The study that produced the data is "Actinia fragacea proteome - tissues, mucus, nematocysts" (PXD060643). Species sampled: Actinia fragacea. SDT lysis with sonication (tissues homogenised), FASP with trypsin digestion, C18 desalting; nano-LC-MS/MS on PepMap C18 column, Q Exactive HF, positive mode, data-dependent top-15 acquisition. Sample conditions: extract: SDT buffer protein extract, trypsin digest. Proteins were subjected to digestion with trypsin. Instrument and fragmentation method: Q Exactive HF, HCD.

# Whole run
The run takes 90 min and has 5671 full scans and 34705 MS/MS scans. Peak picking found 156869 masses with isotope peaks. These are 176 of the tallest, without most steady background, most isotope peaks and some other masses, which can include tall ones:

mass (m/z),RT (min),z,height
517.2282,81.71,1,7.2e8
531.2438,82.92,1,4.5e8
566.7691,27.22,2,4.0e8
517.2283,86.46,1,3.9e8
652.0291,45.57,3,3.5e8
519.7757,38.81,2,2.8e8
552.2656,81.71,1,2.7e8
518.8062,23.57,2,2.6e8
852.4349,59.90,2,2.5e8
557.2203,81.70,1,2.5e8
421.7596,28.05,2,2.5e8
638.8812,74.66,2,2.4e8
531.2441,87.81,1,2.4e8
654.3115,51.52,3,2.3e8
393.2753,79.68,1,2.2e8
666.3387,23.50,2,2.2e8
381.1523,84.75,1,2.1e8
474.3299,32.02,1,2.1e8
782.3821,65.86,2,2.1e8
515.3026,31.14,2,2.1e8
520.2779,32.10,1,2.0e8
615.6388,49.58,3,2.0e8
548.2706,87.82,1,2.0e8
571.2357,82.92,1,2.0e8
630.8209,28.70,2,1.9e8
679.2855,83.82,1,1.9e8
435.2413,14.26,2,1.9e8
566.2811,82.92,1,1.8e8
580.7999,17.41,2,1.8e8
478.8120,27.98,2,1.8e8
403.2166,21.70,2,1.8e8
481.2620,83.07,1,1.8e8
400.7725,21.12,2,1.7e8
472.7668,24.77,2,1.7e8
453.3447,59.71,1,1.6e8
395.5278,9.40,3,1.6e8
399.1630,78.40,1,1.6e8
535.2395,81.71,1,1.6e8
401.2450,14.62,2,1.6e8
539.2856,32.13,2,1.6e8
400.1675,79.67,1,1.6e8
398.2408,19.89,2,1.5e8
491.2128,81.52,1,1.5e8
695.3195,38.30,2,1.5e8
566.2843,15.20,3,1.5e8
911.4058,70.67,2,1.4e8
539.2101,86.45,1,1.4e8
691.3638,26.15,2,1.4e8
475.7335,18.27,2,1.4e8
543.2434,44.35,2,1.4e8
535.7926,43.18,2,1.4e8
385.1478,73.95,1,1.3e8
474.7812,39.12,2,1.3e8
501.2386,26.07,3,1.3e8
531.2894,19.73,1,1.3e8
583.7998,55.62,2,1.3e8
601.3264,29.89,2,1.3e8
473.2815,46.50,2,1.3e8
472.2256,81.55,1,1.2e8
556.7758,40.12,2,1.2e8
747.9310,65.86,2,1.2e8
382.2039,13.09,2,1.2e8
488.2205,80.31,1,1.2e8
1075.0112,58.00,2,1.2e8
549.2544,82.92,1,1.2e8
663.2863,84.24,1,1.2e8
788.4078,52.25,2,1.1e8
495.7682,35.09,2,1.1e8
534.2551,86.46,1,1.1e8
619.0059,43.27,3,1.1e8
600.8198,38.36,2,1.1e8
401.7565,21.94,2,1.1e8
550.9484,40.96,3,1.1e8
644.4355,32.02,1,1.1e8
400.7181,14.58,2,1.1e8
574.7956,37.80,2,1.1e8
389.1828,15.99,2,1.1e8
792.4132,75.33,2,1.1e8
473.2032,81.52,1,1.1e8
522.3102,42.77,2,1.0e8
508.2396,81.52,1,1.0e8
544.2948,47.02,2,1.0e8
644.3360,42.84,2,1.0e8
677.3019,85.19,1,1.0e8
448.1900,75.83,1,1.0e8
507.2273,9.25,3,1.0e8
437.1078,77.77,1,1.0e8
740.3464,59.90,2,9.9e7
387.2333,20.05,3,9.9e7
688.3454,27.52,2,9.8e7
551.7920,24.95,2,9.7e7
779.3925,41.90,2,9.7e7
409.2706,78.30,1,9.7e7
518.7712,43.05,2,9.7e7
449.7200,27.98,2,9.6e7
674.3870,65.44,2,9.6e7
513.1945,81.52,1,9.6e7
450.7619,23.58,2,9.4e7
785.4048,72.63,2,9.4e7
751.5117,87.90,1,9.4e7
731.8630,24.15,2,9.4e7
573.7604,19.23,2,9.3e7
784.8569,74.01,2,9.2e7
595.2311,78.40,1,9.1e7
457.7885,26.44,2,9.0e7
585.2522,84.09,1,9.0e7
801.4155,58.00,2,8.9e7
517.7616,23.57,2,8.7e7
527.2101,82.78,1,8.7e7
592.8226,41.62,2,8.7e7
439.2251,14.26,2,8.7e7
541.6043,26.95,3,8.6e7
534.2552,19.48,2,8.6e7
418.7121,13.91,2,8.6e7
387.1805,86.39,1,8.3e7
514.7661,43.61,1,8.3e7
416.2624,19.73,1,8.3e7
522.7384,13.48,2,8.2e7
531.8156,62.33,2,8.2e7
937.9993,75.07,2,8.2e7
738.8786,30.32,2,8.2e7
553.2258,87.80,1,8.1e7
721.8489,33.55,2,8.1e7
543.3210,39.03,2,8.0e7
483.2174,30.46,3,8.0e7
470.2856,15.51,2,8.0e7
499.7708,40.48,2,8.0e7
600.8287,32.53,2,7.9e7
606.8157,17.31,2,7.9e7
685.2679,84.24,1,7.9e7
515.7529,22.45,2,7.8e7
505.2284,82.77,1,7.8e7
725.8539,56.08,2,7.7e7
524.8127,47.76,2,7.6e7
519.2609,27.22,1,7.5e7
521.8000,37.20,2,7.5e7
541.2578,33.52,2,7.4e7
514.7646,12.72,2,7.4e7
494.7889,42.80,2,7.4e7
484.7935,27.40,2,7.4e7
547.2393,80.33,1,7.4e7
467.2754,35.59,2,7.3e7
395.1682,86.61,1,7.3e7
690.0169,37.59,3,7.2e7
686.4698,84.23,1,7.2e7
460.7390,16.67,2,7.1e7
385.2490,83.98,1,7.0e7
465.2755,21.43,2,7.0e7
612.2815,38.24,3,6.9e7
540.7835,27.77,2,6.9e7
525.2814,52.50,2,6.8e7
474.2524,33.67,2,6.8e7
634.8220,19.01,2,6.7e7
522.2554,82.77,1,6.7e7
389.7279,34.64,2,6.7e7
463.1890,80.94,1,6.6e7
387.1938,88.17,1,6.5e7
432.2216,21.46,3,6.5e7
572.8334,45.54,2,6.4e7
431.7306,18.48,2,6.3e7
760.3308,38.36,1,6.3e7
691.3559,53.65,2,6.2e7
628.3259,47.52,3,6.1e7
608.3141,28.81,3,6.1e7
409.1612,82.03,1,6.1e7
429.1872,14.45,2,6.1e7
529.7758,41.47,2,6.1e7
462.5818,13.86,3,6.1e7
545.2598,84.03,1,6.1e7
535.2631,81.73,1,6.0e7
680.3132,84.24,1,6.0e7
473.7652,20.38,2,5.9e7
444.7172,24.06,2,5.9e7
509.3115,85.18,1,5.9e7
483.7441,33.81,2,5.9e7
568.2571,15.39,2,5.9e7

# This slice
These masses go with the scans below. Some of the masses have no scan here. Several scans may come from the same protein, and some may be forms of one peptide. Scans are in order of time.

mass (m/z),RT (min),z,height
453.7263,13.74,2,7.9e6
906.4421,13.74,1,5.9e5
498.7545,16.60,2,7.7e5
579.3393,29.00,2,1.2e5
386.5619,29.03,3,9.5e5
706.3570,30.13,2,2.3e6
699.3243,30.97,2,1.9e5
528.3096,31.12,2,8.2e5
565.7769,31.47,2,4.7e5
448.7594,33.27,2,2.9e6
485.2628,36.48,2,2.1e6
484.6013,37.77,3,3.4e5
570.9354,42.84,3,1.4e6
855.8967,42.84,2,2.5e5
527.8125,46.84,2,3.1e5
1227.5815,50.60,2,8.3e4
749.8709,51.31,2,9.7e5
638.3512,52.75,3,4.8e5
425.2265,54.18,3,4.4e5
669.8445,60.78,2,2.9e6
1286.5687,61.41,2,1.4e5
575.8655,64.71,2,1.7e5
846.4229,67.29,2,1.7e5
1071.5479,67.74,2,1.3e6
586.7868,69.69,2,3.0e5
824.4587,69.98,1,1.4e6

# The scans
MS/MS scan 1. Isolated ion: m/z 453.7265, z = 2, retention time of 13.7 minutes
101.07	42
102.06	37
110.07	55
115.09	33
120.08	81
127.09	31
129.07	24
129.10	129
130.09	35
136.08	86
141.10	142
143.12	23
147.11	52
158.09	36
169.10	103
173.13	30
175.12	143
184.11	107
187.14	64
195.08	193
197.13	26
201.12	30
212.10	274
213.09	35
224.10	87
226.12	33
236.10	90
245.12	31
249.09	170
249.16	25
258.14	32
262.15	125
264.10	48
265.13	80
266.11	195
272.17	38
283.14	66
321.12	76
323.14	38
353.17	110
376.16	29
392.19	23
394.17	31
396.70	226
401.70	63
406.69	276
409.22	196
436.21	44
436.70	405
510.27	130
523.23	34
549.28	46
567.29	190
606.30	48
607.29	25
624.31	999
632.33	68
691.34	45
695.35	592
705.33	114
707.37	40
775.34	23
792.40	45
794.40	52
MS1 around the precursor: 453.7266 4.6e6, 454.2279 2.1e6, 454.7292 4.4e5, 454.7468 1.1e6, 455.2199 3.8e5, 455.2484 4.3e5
Interpretation: NPAGGTFSR
Probability: 0.99
Source protein: Fibronectin type III domain-containing protein-like (LOC116286544, A0A6P8GZP3, Actinia tenebrosa)
Assigned peaks:
101.07 internal-AG-CO
120.08 F immonium
129.07 internal-AG
141.10 internal-PA-CO
158.09 y1-NH3
169.10 internal-PA
175.12 y1
184.11 a2
195.08 b2-NH3
212.10 b2
226.12 internal-PAG
245.12 y2-NH3
262.15 y2
265.13 b3-H2O
266.11 b3-NH3
283.14 b3
323.14 b4-NH3
392.19 y3-NH3
396.70 y8^2+
409.22 y3
510.27 y4
549.28 y5-H2O
567.29 y5
606.30 y6-H2O
607.29 y6-NH3
624.31 y6
695.35 y7
792.40 y8

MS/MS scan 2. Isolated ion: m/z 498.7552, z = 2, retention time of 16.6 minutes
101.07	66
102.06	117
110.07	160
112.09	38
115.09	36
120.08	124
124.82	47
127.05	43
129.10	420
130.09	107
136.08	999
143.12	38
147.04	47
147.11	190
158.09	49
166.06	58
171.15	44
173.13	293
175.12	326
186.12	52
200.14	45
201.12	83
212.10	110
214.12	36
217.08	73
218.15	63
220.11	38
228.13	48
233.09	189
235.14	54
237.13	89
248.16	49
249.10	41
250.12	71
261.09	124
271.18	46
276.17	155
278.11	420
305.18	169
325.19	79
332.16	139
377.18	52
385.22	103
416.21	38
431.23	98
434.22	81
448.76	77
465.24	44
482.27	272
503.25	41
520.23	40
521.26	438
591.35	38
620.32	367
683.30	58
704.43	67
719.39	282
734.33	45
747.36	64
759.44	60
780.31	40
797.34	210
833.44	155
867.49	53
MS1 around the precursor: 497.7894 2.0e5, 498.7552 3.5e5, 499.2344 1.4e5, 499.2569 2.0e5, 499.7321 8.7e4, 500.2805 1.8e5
Interpretation: YNVVSEGTK
Probability: 0.99
Source protein: Titin-like isoform X3 (LOC116288075, A0A6P8HDK5, Actinia tenebrosa)
Assigned peaks:
102.06 E immonium
129.10 y1-H2O
130.09 y1-NH3
136.08 Y immonium
147.11 y1
186.12 internal-NV-CO
214.12 internal-NV
217.08 internal-SE
248.16 y2
250.12 a2
261.09 b2-NH3
278.11 b2
305.18 y3
377.18 b3
416.21 y4-H2O
434.22 y4
503.25 y5-H2O
521.26 y5
620.32 y6
719.39 y7
833.44 y8

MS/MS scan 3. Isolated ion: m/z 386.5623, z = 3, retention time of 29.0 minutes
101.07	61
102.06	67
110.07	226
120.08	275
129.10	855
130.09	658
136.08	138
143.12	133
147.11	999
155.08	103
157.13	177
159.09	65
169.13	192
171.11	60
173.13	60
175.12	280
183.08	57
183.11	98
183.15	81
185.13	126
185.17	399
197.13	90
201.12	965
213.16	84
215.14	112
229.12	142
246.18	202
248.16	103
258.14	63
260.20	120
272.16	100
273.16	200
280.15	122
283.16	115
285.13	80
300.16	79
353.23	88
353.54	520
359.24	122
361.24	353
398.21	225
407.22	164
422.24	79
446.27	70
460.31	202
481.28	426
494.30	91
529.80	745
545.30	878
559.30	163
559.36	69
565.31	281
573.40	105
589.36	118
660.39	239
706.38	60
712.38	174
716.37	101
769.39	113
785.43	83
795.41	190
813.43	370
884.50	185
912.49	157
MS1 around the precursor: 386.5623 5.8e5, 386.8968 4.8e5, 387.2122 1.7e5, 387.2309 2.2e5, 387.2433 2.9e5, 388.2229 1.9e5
Interpretation: VPVRPDFTVK
Probability: 0.99
Source protein: Titin-like isoform X3 (LOC116288075, A0A6P8HDK5, Actinia tenebrosa)
Assigned peaks:
120.08 F immonium
129.10 y1-H2O
130.09 y1-NH3
147.11 y1
169.13 a2
197.13 b2
246.18 y2
353.23 internal-PVR
353.54 y9^3+
481.28 y8^2+
494.30 y4
529.80 y9^2+
565.31 internal-PVRPD
706.38 y6
712.38 internal-PVRPDF
884.50 a8
912.49 b8

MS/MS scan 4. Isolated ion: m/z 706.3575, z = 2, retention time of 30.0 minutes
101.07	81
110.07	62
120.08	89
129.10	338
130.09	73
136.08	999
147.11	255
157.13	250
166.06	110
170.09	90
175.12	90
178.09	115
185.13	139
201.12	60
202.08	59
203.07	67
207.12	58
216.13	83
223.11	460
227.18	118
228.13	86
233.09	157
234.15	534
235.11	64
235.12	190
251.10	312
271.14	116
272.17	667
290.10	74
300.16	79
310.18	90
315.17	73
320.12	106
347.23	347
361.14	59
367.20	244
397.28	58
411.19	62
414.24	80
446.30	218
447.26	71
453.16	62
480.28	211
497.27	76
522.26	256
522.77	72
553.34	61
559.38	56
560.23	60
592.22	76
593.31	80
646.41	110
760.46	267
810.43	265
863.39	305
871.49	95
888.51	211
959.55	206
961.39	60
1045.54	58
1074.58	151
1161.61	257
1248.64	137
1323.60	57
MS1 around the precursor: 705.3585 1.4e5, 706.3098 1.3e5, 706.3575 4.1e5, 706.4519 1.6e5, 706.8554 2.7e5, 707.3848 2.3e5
Interpretation: YSSDAQNSLVISK
Probability: 0.99
Source protein: Fibronectin type III domain-containing protein-like (LOC116286544, A0A6P8GZP3, Actinia tenebrosa)
Assigned peaks:
101.07 Q immonium
129.10 y1-H2O
130.09 y1-NH3
136.08 Y immonium
147.11 y1
201.12 internal-SL
202.08 internal-NS
203.07 internal-SD
216.13 y2-H2O
223.11 a2
233.09 b2-H2O
234.15 y2
251.10 b2
290.10 internal-SSD
315.17 internal-NSL
320.12 b3-H2O
347.23 y3
361.14 internal-SSDA
414.24 internal-NSLV
446.30 y4
453.16 b4
480.28 y9^2+
559.38 y5
646.41 y6
760.46 y7
871.49 y8-NH3
888.51 y8
959.55 y9
1074.58 y10
1161.61 y11
1248.64 y12

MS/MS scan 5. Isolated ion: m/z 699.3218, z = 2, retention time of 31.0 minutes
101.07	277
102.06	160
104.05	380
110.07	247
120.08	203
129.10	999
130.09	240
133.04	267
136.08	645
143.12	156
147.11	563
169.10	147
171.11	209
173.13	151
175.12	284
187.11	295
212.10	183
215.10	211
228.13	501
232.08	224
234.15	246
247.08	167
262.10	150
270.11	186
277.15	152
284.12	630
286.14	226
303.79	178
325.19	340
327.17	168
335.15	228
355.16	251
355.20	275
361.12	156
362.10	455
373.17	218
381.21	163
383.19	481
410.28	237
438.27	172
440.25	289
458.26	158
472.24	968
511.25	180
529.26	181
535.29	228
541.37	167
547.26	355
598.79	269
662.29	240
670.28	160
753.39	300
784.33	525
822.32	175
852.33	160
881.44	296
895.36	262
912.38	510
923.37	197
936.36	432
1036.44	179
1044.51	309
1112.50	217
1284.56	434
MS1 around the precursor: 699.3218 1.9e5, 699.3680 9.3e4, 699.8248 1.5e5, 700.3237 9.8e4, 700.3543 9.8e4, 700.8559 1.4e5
Interpretation: IGDSIQNC[+57.0215]EFSK
Probability: 0.99
Source protein: Titin-like isoform X3 (LOC116288075, A0A6P8HDK5, Actinia tenebrosa)
Assigned peaks:
101.07 Q immonium
102.06 E immonium
120.08 F immonium
129.10 y1-H2O
130.09 y1-NH3
133.04 C(cam) immonium
143.12 a2
147.11 y1
171.11 b2
234.15 y2
286.14 b3
355.16 b4-H2O
373.17 b4
381.21 y3
670.28 y5
784.33 y6
895.36 y7-NH3
912.38 y7
1112.50 y9
1284.56 y11

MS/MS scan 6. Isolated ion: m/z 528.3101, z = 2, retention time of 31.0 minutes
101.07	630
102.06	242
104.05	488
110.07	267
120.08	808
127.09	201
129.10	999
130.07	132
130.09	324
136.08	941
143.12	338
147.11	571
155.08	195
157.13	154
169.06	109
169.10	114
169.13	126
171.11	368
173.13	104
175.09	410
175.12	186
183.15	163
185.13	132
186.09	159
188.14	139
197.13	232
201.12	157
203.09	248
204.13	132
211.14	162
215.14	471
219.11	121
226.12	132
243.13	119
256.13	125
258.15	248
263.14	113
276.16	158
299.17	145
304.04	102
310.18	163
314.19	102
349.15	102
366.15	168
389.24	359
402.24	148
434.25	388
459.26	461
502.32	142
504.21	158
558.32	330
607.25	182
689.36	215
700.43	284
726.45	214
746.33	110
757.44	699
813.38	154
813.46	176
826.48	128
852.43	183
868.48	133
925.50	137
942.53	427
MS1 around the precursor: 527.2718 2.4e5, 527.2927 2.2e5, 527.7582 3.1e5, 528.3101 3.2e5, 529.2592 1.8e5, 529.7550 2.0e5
Interpretation: LGQGPTILEK
Probability: 0.99
Source protein: Titin-like isoform X3 (LOC116288075, A0A6P8HDK5, Actinia tenebrosa)
Assigned peaks:
101.07 Q immonium
102.06 E immonium
129.10 y1-H2O
130.09 y1-NH3
143.12 a2
147.11 y1
171.11 b2
256.13 internal-GPT
258.15 y2-H2O
276.16 y2
299.17 b3
389.24 y3
434.25 y8-H2O^2+
502.32 y4
700.43 y6
757.44 y7
868.48 y8-NH3
925.50 y9-NH3
942.53 y9

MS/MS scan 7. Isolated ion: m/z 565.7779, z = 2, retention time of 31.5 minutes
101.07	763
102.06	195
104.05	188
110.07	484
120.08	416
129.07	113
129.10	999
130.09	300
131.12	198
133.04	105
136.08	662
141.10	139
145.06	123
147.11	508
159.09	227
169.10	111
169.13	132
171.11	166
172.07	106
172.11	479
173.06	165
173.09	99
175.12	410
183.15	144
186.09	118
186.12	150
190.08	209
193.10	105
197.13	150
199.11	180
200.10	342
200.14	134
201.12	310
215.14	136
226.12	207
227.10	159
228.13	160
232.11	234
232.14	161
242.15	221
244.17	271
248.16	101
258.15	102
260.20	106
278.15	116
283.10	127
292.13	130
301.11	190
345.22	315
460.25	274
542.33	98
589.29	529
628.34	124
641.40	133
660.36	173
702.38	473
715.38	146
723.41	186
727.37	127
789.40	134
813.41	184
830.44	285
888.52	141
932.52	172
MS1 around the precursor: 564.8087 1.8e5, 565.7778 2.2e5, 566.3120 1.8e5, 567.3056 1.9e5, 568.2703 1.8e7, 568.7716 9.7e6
Interpretation: N[+0.9840]GQQLEDLGR
Probability: 0.95
Source protein: Titin-like isoform X3 (LOC116288075, A0A6P8HDK5, Actinia tenebrosa)
Assigned peaks:
101.07 Q immonium
102.06 E immonium
145.06 a2
173.06 b2
175.12 y1
232.14 y2
283.10 b3-H2O
301.11 b3
345.22 y3
460.25 y4
589.29 y5
702.38 y6
813.41 y7-NH3
830.44 y7

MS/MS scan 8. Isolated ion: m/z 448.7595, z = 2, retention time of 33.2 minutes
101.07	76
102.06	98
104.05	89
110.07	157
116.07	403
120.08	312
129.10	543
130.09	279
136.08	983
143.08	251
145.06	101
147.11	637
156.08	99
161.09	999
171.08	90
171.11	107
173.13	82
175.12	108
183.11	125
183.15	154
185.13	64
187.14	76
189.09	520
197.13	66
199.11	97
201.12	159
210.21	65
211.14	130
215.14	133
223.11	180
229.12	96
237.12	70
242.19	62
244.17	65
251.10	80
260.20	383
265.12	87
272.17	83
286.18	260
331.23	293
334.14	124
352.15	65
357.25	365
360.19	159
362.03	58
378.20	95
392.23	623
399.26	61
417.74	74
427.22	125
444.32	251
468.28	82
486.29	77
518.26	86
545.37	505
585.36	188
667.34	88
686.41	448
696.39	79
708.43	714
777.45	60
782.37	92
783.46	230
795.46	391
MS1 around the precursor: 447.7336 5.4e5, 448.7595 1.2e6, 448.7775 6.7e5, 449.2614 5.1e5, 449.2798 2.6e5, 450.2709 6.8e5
Interpretation: TSYTLALK
Probability: 0.99
Source protein: Fibronectin type III domain-containing protein-like (LOC116286544, A0A6P8GZP3, Actinia tenebrosa)
Assigned peaks:
129.10 y1-H2O
130.09 y1-NH3
136.08 Y immonium
147.11 y1
161.09 a2
171.08 b2-H2O
185.13 internal-LA
187.14 internal-TL-CO
189.09 b2
197.13 internal-TL-H2O
215.14 internal-TL
223.11 internal-SY-CO
237.12 internal-YT-CO
242.19 y2-H2O
251.10 internal-SY
260.20 y2
265.12 internal-YT
286.18 internal-TLA
331.23 y3
334.14 b3-H2O
352.15 b3
360.19 internal-YTL-H2O
378.20 internal-YTL
399.26 internal-TLAL
444.32 y4
545.37 y5
708.43 y6
777.45 y7-H2O
795.46 y7

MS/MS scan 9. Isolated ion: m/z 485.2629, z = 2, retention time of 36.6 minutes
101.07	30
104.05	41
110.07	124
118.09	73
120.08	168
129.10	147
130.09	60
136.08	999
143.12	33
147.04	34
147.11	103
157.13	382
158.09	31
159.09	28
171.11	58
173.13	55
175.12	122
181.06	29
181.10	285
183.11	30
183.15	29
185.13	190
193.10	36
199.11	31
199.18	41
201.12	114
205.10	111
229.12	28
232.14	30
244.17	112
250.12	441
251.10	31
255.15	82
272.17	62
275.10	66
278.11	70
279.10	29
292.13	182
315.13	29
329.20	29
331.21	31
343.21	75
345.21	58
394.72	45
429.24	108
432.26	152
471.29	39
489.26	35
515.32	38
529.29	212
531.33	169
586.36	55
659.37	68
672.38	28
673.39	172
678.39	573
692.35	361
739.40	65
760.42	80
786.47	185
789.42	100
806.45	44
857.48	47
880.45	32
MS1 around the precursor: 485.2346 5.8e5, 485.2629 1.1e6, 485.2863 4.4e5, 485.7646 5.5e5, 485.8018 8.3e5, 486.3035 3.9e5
Interpretation: YQFVTVGR
Probability: 0.99
Source protein: Fibronectin type III domain-containing protein-like (LOC116286544, A0A6P8GZP3, Actinia tenebrosa)
Assigned peaks:
101.07 Q immonium
120.08 F immonium
136.08 Y immonium
158.09 y1-NH3
175.12 y1
232.14 y2
275.10 b2-NH3
292.13 b2
331.21 y3
394.72 y7-H2O^2+
432.26 y4
531.33 y5
678.39 y6
789.42 y7-NH3
806.45 y7

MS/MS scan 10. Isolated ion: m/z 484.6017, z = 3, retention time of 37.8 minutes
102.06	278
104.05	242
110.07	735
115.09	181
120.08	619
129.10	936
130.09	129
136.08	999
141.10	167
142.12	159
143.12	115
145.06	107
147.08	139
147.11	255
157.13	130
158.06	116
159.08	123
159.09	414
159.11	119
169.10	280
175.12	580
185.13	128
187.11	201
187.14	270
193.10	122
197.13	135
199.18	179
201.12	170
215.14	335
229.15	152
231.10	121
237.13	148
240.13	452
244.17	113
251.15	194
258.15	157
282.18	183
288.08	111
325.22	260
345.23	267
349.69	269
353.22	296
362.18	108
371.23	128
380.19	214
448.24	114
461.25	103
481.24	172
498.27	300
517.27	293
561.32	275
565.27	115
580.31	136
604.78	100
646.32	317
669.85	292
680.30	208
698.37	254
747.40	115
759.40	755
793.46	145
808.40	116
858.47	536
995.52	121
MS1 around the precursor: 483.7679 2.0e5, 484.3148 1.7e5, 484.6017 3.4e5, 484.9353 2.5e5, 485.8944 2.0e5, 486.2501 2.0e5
Interpretation: LTELHVIEGDAVR
Probability: 0.99
Source protein: Titin-like isoform X3 (LOC116288075, A0A6P8HDK5, Actinia tenebrosa)
Assigned peaks:
102.06 E immonium
110.07 H immonium
175.12 y1
187.14 a2
197.13 b2-H2O
215.14 b2
345.23 y3
362.18 internal-ELH-H2O
380.19 internal-ELH
481.24 internal-TELH
498.27 y9^2+
517.27 y5
646.32 y6
669.85 y12^2+
759.40 y7
858.47 y8
995.52 y9

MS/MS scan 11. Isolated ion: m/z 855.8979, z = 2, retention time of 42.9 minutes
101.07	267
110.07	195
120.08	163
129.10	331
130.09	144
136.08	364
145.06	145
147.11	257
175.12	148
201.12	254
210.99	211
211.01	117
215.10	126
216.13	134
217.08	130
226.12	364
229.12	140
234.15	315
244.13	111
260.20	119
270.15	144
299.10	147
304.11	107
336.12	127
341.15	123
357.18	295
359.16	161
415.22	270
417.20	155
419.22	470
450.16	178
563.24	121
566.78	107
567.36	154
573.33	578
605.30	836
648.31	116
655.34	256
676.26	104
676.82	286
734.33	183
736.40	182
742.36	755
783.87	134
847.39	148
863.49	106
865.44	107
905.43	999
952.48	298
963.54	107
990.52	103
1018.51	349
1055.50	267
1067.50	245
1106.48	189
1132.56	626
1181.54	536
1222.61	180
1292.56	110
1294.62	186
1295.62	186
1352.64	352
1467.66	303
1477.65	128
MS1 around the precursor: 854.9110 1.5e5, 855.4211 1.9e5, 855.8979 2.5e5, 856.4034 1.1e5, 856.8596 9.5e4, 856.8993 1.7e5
Interpretation: GSVDGYNIYHWGQSK
Probability: 0.99
Source protein: Fibronectin type III domain-containing protein-like (LOC116286544, A0A6P8GZP3, Actinia tenebrosa)
Assigned peaks:
101.07 Q immonium
110.07 H immonium
129.10 y1-H2O
130.09 y1-NH3
136.08 Y immonium
145.06 b2
147.11 y1
215.10 internal-VD
216.13 a3
226.12 b3-H2O
234.15 y2
244.13 b3
336.12 internal-DGY
341.15 b4-H2O
359.16 b4
419.22 y4
450.16 internal-DGYN
566.78 y9^2+
605.30 y5
648.31 y10^2+
676.26 b7-NH3
676.82 y11^2+
734.33 y12^2+
742.36 y6
783.87 y13^2+
847.39 prec-NH3^2+
905.43 y7
1018.51 y8
1106.48 b10
1132.56 y9
1292.56 b11
1295.62 y10
1352.64 y11
1467.66 y12
1477.65 b13

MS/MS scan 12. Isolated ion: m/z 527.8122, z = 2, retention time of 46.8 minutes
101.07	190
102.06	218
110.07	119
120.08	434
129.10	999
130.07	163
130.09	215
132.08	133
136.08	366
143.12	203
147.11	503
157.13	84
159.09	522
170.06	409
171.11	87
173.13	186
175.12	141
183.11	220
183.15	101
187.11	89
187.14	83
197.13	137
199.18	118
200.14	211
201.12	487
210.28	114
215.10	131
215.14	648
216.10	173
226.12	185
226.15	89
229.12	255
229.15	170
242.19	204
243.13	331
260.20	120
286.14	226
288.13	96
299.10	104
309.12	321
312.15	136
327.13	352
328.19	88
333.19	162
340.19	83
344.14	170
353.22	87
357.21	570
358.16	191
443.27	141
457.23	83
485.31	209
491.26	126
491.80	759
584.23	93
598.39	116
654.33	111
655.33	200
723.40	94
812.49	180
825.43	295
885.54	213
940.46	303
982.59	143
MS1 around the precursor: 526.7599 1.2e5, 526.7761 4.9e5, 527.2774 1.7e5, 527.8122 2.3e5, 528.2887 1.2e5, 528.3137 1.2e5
Interpretation: IEDVLKPQL
Probability: 0.99
Source protein: Titin-like isoform X3 (LOC116288075, A0A6P8HDK5, Actinia tenebrosa)
Assigned peaks:
101.07 Q immonium
102.06 E immonium
215.14 a2
243.13 b2
340.19 y3-NH3
357.21 y3
358.16 b3
457.23 b4
485.31 y4
598.39 y5
812.49 y7

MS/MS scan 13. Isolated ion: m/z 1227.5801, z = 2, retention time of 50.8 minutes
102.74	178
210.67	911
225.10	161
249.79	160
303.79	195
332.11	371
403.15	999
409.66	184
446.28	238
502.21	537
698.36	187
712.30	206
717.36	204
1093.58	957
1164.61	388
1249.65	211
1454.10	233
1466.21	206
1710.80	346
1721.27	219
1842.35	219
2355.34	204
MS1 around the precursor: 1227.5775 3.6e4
Interpretation: DTDAVLQC[+57.0215]NSNAAPVAQHDWLK as its M+1 isotope
Probability: 0.85
Source protein: Fibronectin type III domain-containing protein-like (LOC116286544, A0A6P8GZP3, Actinia tenebrosa)
Assigned peaks:
332.11 b3
403.15 b4
446.28 y3
502.21 b5
698.36 y5
1093.58 y9
1164.61 y10
1710.80 y15

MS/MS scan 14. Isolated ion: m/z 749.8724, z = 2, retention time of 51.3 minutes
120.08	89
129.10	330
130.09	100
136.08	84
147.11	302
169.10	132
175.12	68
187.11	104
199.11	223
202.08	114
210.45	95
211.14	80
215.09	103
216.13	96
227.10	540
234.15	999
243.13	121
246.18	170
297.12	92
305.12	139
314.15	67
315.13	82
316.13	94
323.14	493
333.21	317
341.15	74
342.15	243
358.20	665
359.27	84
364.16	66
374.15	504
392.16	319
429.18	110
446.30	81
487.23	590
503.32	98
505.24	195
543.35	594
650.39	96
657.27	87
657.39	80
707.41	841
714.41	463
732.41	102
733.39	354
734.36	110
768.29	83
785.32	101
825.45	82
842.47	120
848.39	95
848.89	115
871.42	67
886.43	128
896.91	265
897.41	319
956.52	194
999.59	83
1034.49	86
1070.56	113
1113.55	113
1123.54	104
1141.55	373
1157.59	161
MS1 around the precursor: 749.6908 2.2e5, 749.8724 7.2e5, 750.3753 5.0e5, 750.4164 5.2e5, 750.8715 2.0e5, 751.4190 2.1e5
Interpretation: C[+39.9949]VVSNNQGNPLVSK
Probability: 0.70
Source protein: Fibronectin type III domain-containing protein-like (LOC116286544, A0A6P8GZP3, Actinia tenebrosa), if the peptide is right
Assigned peaks:
129.10 y1-H2O
130.09 y1-NH3
147.11 y1
215.09 a2
216.13 y2-H2O
234.15 y2
314.15 a3
316.13 internal-SNN
333.21 y3
342.15 b3
429.18 b4
446.30 y4
543.35 y5
657.27 b6
657.39 y6
714.41 y7
768.29 b7-NH3
785.32 b7
825.45 y8-NH3
842.47 y8
956.52 y9
1070.56 y10
1157.59 y11

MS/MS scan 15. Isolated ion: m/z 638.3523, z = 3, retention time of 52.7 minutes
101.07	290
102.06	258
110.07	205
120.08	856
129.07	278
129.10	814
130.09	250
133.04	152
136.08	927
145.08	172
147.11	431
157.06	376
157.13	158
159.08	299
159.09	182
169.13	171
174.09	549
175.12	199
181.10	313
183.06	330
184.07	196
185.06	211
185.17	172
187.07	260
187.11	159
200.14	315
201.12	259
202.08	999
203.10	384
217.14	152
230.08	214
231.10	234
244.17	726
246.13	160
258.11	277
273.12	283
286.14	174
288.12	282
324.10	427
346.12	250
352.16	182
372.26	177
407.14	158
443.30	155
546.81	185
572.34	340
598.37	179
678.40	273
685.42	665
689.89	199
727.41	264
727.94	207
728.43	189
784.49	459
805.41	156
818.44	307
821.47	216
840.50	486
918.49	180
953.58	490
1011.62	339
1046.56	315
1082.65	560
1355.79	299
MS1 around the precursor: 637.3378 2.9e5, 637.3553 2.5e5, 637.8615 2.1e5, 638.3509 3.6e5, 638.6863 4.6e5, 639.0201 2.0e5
Interpretation: NSAGEVSSVANLVIEAKPK
Probability: 0.99
Source protein: Titin-like isoform X3 (LOC116288075, A0A6P8HDK5, Actinia tenebrosa)
Assigned peaks:
102.06 E immonium
129.10 y1-H2O
130.09 y1-NH3
147.11 y1
174.09 a2
184.07 b2-H2O
185.06 b2-NH3
202.08 b2
244.17 y2
258.11 internal-AGE
273.12 b3
286.14 internal-GEV
372.26 y3
443.30 y4
572.34 y5
678.40 y13^2+
685.42 y6
727.94 y14^2+
784.49 y7
1011.62 y9
1082.65 y10
1355.79 y13

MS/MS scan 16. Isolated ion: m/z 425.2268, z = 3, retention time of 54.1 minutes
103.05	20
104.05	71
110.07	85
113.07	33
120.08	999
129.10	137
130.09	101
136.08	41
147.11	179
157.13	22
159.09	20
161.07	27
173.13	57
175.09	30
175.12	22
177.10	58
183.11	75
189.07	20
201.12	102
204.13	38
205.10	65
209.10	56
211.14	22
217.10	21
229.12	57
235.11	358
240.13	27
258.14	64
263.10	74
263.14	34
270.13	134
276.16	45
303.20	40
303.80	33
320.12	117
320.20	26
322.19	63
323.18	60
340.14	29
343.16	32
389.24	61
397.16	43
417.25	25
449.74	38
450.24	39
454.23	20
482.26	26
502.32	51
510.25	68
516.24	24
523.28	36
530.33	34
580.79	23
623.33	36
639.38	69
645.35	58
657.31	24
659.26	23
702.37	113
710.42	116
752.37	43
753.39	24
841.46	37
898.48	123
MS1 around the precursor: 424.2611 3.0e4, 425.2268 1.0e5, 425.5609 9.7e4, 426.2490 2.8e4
Interpretation: IDFGMAHILEK
Probability: 0.99
Source protein: Titin-like isoform X3 (LOC116288075, A0A6P8HDK5, Actinia tenebrosa)
Assigned peaks:
104.05 M immonium
110.07 H immonium
120.08 F immonium
129.10 y1-H2O
130.09 y1-NH3
147.11 y1
161.07 internal-GM-CO
177.10 internal-FG-CO
189.07 internal-GM
201.12 a2
205.10 internal-FG
209.10 internal-AH
229.12 b2
235.11 internal-DF-CO
258.14 y2-H2O
263.10 internal-DF
276.16 y2
320.12 internal-DFG
320.20 y5^2+
322.19 internal-AHI
340.14 internal-MAH
389.24 y3
397.16 internal-GMAH
449.74 y8^2+
450.24 y8^2+ isotope
502.32 y4
523.28 y9^2+
580.79 y10^2+
639.38 y5
710.42 y6
841.46 y7
898.48 y8

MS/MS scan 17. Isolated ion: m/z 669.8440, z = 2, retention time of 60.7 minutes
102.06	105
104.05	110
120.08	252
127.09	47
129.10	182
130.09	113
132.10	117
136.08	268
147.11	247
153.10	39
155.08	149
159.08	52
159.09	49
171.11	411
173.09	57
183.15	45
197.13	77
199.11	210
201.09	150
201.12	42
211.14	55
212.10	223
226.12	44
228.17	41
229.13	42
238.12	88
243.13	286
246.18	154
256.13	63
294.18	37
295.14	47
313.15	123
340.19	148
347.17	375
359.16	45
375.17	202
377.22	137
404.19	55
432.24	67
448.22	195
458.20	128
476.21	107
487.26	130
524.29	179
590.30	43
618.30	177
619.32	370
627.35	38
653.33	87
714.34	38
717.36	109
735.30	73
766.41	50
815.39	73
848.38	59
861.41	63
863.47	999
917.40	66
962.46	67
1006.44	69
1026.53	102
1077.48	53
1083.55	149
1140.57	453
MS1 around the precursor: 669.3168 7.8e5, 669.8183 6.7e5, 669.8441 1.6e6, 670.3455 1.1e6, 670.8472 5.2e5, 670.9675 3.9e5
Interpretation: TPGGYPLEFMVK
Probability: 0.99
Source protein: Fibronectin type III domain-containing protein-like (LOC116286544, A0A6P8GZP3, Actinia tenebrosa)
Assigned peaks:
102.06 E immonium
104.05 M immonium
120.08 F immonium
127.09 internal-PG-CO
129.10 y1-H2O
130.09 y1-NH3
136.08 Y immonium
147.11 y1
155.08 internal-PG
171.11 a2
183.15 internal-PL-CO
199.11 b2
211.14 internal-PL
212.10 internal-PGG
228.17 y2-H2O
238.12 b3-H2O
243.13 internal-LE
246.18 y2
256.13 b3
295.14 b4-H2O
313.15 b4
340.19 internal-PLE
375.17 internal-PGGY
377.22 y3
432.24 y7^2+
448.22 a5
458.20 b5-H2O
476.21 b5
487.26 internal-PLEF
524.29 y4
618.30 internal-PLEFM
619.32 y11^2+
653.33 y5
717.36 internal-PLEFMV
766.41 y6
815.39 b8
863.47 y7
962.46 b9
1026.53 y8
1083.55 y9
1140.57 y10

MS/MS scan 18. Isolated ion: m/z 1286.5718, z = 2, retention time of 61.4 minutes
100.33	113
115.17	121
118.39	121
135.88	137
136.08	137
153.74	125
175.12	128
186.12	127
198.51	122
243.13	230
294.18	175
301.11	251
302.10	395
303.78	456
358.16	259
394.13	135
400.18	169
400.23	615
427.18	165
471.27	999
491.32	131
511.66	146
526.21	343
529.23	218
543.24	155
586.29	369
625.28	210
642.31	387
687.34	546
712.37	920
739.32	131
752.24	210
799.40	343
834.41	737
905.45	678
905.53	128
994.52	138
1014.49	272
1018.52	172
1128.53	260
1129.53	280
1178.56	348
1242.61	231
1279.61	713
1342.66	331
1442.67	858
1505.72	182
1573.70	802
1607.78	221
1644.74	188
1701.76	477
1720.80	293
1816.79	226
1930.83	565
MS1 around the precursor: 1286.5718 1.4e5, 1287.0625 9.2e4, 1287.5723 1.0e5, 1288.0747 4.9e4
Interpretation: IEDANVNDGAMYTC[+57.0215]IAFTDAPQR
Probability: 0.90
Source protein: Fibronectin type III domain-containing protein-like (LOC116286544, A0A6P8GZP3, Actinia tenebrosa)
Assigned peaks:
136.08 Y immonium
175.12 y1
243.13 b2
301.11 internal-DAN
358.16 b3
400.18 internal-DANV
400.23 y3
471.27 y4
526.21 b5-NH3
543.24 b5
586.29 y5
625.28 b6-NH3
642.31 b6
687.34 y6
739.32 b7-NH3
834.41 y7
905.45 y8
1018.52 y9
1178.56 y10
1279.61 y11
1442.67 y12
1573.70 y13
1644.74 y14
1701.76 y15
1816.79 y16
1930.83 y17

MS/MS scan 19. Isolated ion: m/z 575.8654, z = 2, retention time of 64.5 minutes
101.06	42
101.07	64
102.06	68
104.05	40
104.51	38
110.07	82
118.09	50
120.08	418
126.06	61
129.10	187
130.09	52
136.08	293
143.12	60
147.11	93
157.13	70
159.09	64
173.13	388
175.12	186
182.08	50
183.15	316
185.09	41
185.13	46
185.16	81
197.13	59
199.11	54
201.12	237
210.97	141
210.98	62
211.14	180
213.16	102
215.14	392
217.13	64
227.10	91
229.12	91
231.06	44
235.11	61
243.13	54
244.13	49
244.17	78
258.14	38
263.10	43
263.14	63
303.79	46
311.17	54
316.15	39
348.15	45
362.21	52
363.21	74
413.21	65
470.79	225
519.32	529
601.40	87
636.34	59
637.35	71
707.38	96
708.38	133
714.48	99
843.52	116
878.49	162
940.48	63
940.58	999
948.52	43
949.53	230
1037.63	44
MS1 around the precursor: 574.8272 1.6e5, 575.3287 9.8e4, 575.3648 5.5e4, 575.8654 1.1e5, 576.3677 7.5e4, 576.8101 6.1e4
Interpretation: LPPEITLVLR
Probability: 0.99
Source protein: Titin-like isoform X3 (LOC116288075, A0A6P8HDK5, Actinia tenebrosa)
Assigned peaks:
102.06 E immonium
175.12 y1
183.15 a2
211.14 b2
470.79 y8^2+
519.32 y9^2+
601.40 y5
714.48 y6
843.52 y7
940.58 y8
1037.63 y9

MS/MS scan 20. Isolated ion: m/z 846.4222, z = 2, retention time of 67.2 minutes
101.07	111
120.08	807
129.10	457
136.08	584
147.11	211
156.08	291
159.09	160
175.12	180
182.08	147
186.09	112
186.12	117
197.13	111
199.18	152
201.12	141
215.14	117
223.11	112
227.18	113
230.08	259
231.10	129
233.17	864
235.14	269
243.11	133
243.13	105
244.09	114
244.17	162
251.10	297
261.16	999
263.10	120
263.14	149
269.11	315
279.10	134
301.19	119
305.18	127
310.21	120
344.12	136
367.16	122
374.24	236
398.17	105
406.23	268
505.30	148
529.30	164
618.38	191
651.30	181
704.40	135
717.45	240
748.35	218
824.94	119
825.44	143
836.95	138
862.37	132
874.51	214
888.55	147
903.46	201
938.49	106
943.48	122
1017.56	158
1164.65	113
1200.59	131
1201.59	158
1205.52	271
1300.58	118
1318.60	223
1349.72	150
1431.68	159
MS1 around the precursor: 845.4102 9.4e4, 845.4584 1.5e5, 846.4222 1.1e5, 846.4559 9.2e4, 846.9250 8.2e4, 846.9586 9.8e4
Interpretation: FIIIDEVDDQDKEL
Probability: 0.90
Source protein: Titin-like isoform X3 (LOC116288075, A0A6P8HDK5, Actinia tenebrosa)
Assigned peaks:
101.07 Q immonium
120.08 F immonium
233.17 a2
243.13 y2-H2O
261.16 b2
374.24 b3
862.37 y7
1205.52 y10
1300.58 y11-H2O
1318.60 y11

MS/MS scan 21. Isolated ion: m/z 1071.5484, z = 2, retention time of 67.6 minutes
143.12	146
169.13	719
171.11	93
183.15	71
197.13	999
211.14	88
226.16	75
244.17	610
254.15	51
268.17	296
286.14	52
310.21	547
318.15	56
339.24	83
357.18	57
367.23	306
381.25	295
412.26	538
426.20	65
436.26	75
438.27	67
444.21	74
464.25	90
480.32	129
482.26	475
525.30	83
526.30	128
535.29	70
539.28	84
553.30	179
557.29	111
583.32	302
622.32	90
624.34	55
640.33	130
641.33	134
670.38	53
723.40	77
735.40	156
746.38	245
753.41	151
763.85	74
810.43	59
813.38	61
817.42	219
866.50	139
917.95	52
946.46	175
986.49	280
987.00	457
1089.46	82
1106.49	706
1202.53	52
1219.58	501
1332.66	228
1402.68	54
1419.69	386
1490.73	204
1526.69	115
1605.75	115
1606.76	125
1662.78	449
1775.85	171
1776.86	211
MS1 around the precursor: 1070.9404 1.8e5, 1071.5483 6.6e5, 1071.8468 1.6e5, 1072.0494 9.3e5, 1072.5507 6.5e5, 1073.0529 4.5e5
Interpretation: AVPVLGDASLLC[+57.0215]EAYGNPAPK
Probability: 0.99
Source protein: Fibronectin type III domain-containing protein-like (LOC116286544, A0A6P8GZP3, Actinia tenebrosa)
Assigned peaks:
143.12 a2
169.13 internal-VP-CO
171.11 b2
197.13 internal-VP
226.16 y2-H2O
244.17 y2
268.17 b3
286.14 internal-LGD
310.21 internal-PVL
339.24 a4
357.18 internal-LGDA
367.23 b4
412.26 y4
480.32 b5
482.26 internal-PVLGD
526.30 y5
553.30 internal-PVLGDA
583.32 y6
723.40 b8
746.38 y7
810.43 b9
817.42 y8
946.46 y9
986.49 y19^2+
987.00 y19^2+ isotope
1089.46 y10-NH3
1106.49 y10
1219.58 y11
1332.66 y12
1402.68 y13-NH3
1419.69 y13
1490.73 y14
1605.75 y15
1606.76 y15 isotope
1662.78 y16
1775.85 y17
1776.86 y17 isotope

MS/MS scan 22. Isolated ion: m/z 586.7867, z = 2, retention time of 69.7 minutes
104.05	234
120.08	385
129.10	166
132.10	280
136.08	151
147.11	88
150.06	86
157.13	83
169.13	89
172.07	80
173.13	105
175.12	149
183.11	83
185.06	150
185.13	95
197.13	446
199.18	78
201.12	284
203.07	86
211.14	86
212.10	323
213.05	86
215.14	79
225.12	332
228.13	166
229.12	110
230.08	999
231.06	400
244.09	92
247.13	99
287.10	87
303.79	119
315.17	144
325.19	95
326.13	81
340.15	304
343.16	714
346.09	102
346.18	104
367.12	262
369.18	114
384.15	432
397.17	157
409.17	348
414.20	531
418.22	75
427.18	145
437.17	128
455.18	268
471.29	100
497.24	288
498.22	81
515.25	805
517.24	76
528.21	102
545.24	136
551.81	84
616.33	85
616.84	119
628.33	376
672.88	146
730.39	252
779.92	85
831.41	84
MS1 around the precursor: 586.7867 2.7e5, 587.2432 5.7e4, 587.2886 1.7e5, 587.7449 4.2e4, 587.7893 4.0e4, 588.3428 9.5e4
Interpretation: DNIAMLPNGDL
Probability: 0.99
Source protein: Fibronectin type III domain-containing protein-like (LOC116286544, A0A6P8GZP3, Actinia tenebrosa)
Assigned peaks:
104.05 M immonium
132.10 y1
157.13 internal-IA-CO
172.07 internal-NG
185.13 internal-IA
211.14 internal-LP
212.10 internal-PN
213.05 b2-NH3
228.13 internal-NI
229.12 y2-H2O
230.08 b2
247.13 y2
287.10 internal-NGD
315.17 a3
325.19 internal-LPN
326.13 b3-NH3
343.16 b3
384.15 internal-PNGD
397.17 b4-NH3
414.20 b4
497.24 y5-H2O
498.22 y5-NH3
515.25 y5
517.24 a5
528.21 b5-NH3
545.24 b5
628.33 y6

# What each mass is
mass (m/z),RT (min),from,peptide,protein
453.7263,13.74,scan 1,NPAGGTFSR,Fibronectin type III domain-containing protein-like (A0A6P8GZP3)
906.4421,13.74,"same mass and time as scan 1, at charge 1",NPAGGTFSR,Fibronectin type III domain-containing protein-like (A0A6P8GZP3)
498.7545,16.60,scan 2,YNVVSEGTK,Titin-like isoform X3 (A0A6P8HDK5)
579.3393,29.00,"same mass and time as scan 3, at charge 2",VPVRPDFTVK,Titin-like isoform X3 (A0A6P8HDK5)
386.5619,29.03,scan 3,VPVRPDFTVK,Titin-like isoform X3 (A0A6P8HDK5)
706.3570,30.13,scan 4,YSSDAQNSLVISK,Fibronectin type III domain-containing protein-like (A0A6P8GZP3)
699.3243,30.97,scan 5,IGDSIQNC[+57.0215]EFSK,Titin-like isoform X3 (A0A6P8HDK5)
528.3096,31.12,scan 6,LGQGPTILEK,Titin-like isoform X3 (A0A6P8HDK5)
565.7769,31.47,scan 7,N[+0.9840]GQQLEDLGR,Titin-like isoform X3 (A0A6P8HDK5)
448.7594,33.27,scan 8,TSYTLALK,Fibronectin type III domain-containing protein-like (A0A6P8GZP3)
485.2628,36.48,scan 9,YQFVTVGR,Fibronectin type III domain-containing protein-like (A0A6P8GZP3)
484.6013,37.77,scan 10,LTELHVIEGDAVR,Titin-like isoform X3 (A0A6P8HDK5)
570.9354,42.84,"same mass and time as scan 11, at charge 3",GSVDGYNIYHWGQSK,Fibronectin type III domain-containing protein-like (A0A6P8GZP3)
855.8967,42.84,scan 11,GSVDGYNIYHWGQSK,Fibronectin type III domain-containing protein-like (A0A6P8GZP3)
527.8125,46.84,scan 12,IEDVLKPQL,Titin-like isoform X3 (A0A6P8HDK5)
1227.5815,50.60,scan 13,DTDAVLQC[+57.0215]NSNAAPVAQHDWLK as its M+1 isotope,Fibronectin type III domain-containing protein-like (A0A6P8GZP3)
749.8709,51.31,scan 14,C[+39.9949]VVSNNQGNPLVSK (uncertain),"Fibronectin type III domain-containing protein-like (A0A6P8GZP3), if the peptide is right"
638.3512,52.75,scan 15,NSAGEVSSVANLVIEAKPK,Titin-like isoform X3 (A0A6P8HDK5)
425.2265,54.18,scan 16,IDFGMAHILEK,Titin-like isoform X3 (A0A6P8HDK5)
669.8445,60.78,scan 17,TPGGYPLEFMVK,Fibronectin type III domain-containing protein-like (A0A6P8GZP3)
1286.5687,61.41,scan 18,IEDANVNDGAMYTC[+57.0215]IAFTDAPQR,Fibronectin type III domain-containing protein-like (A0A6P8GZP3)
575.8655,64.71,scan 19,LPPEITLVLR,Titin-like isoform X3 (A0A6P8HDK5)
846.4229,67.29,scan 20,FIIIDEVDDQDKEL,Titin-like isoform X3 (A0A6P8HDK5)
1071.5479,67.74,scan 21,AVPVLGDASLLC[+57.0215]EAYGNPAPK,Fibronectin type III domain-containing protein-like (A0A6P8GZP3)
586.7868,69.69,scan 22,DNIAMLPNGDL,Fibronectin type III domain-containing protein-like (A0A6P8GZP3)
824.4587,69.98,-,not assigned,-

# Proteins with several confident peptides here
- Scans 1, 4, 8, 9, 11, 13, 17, 18, 21 and 22: 10 peptides of Fibronectin type III domain-containing protein-like (LOC116286544, A0A6P8GZP3, Actinia tenebrosa). These scans cover residues 105-113, 180-190, 359-379, 456-477, 488-500, 594-616, 865-879, 918-925, 1075-1086 and 1121-1128 of its 1283 residues. Scan 14 may belong here too.
- Scans 2, 3, 5, 6, 7, 10, 12, 15, 16, 19 and 20: 11 peptides of Titin-like isoform X3 (LOC116288075, A0A6P8HDK5, Actinia tenebrosa). These scans cover residues 132-143, 2615-2627, 2781-2799, 3349-3358, 4561-4574, 6768-6777, 8744-8753, 11658-11667, 12728-12736, 13041-13049 and 14025-14035 of its 15255 residues.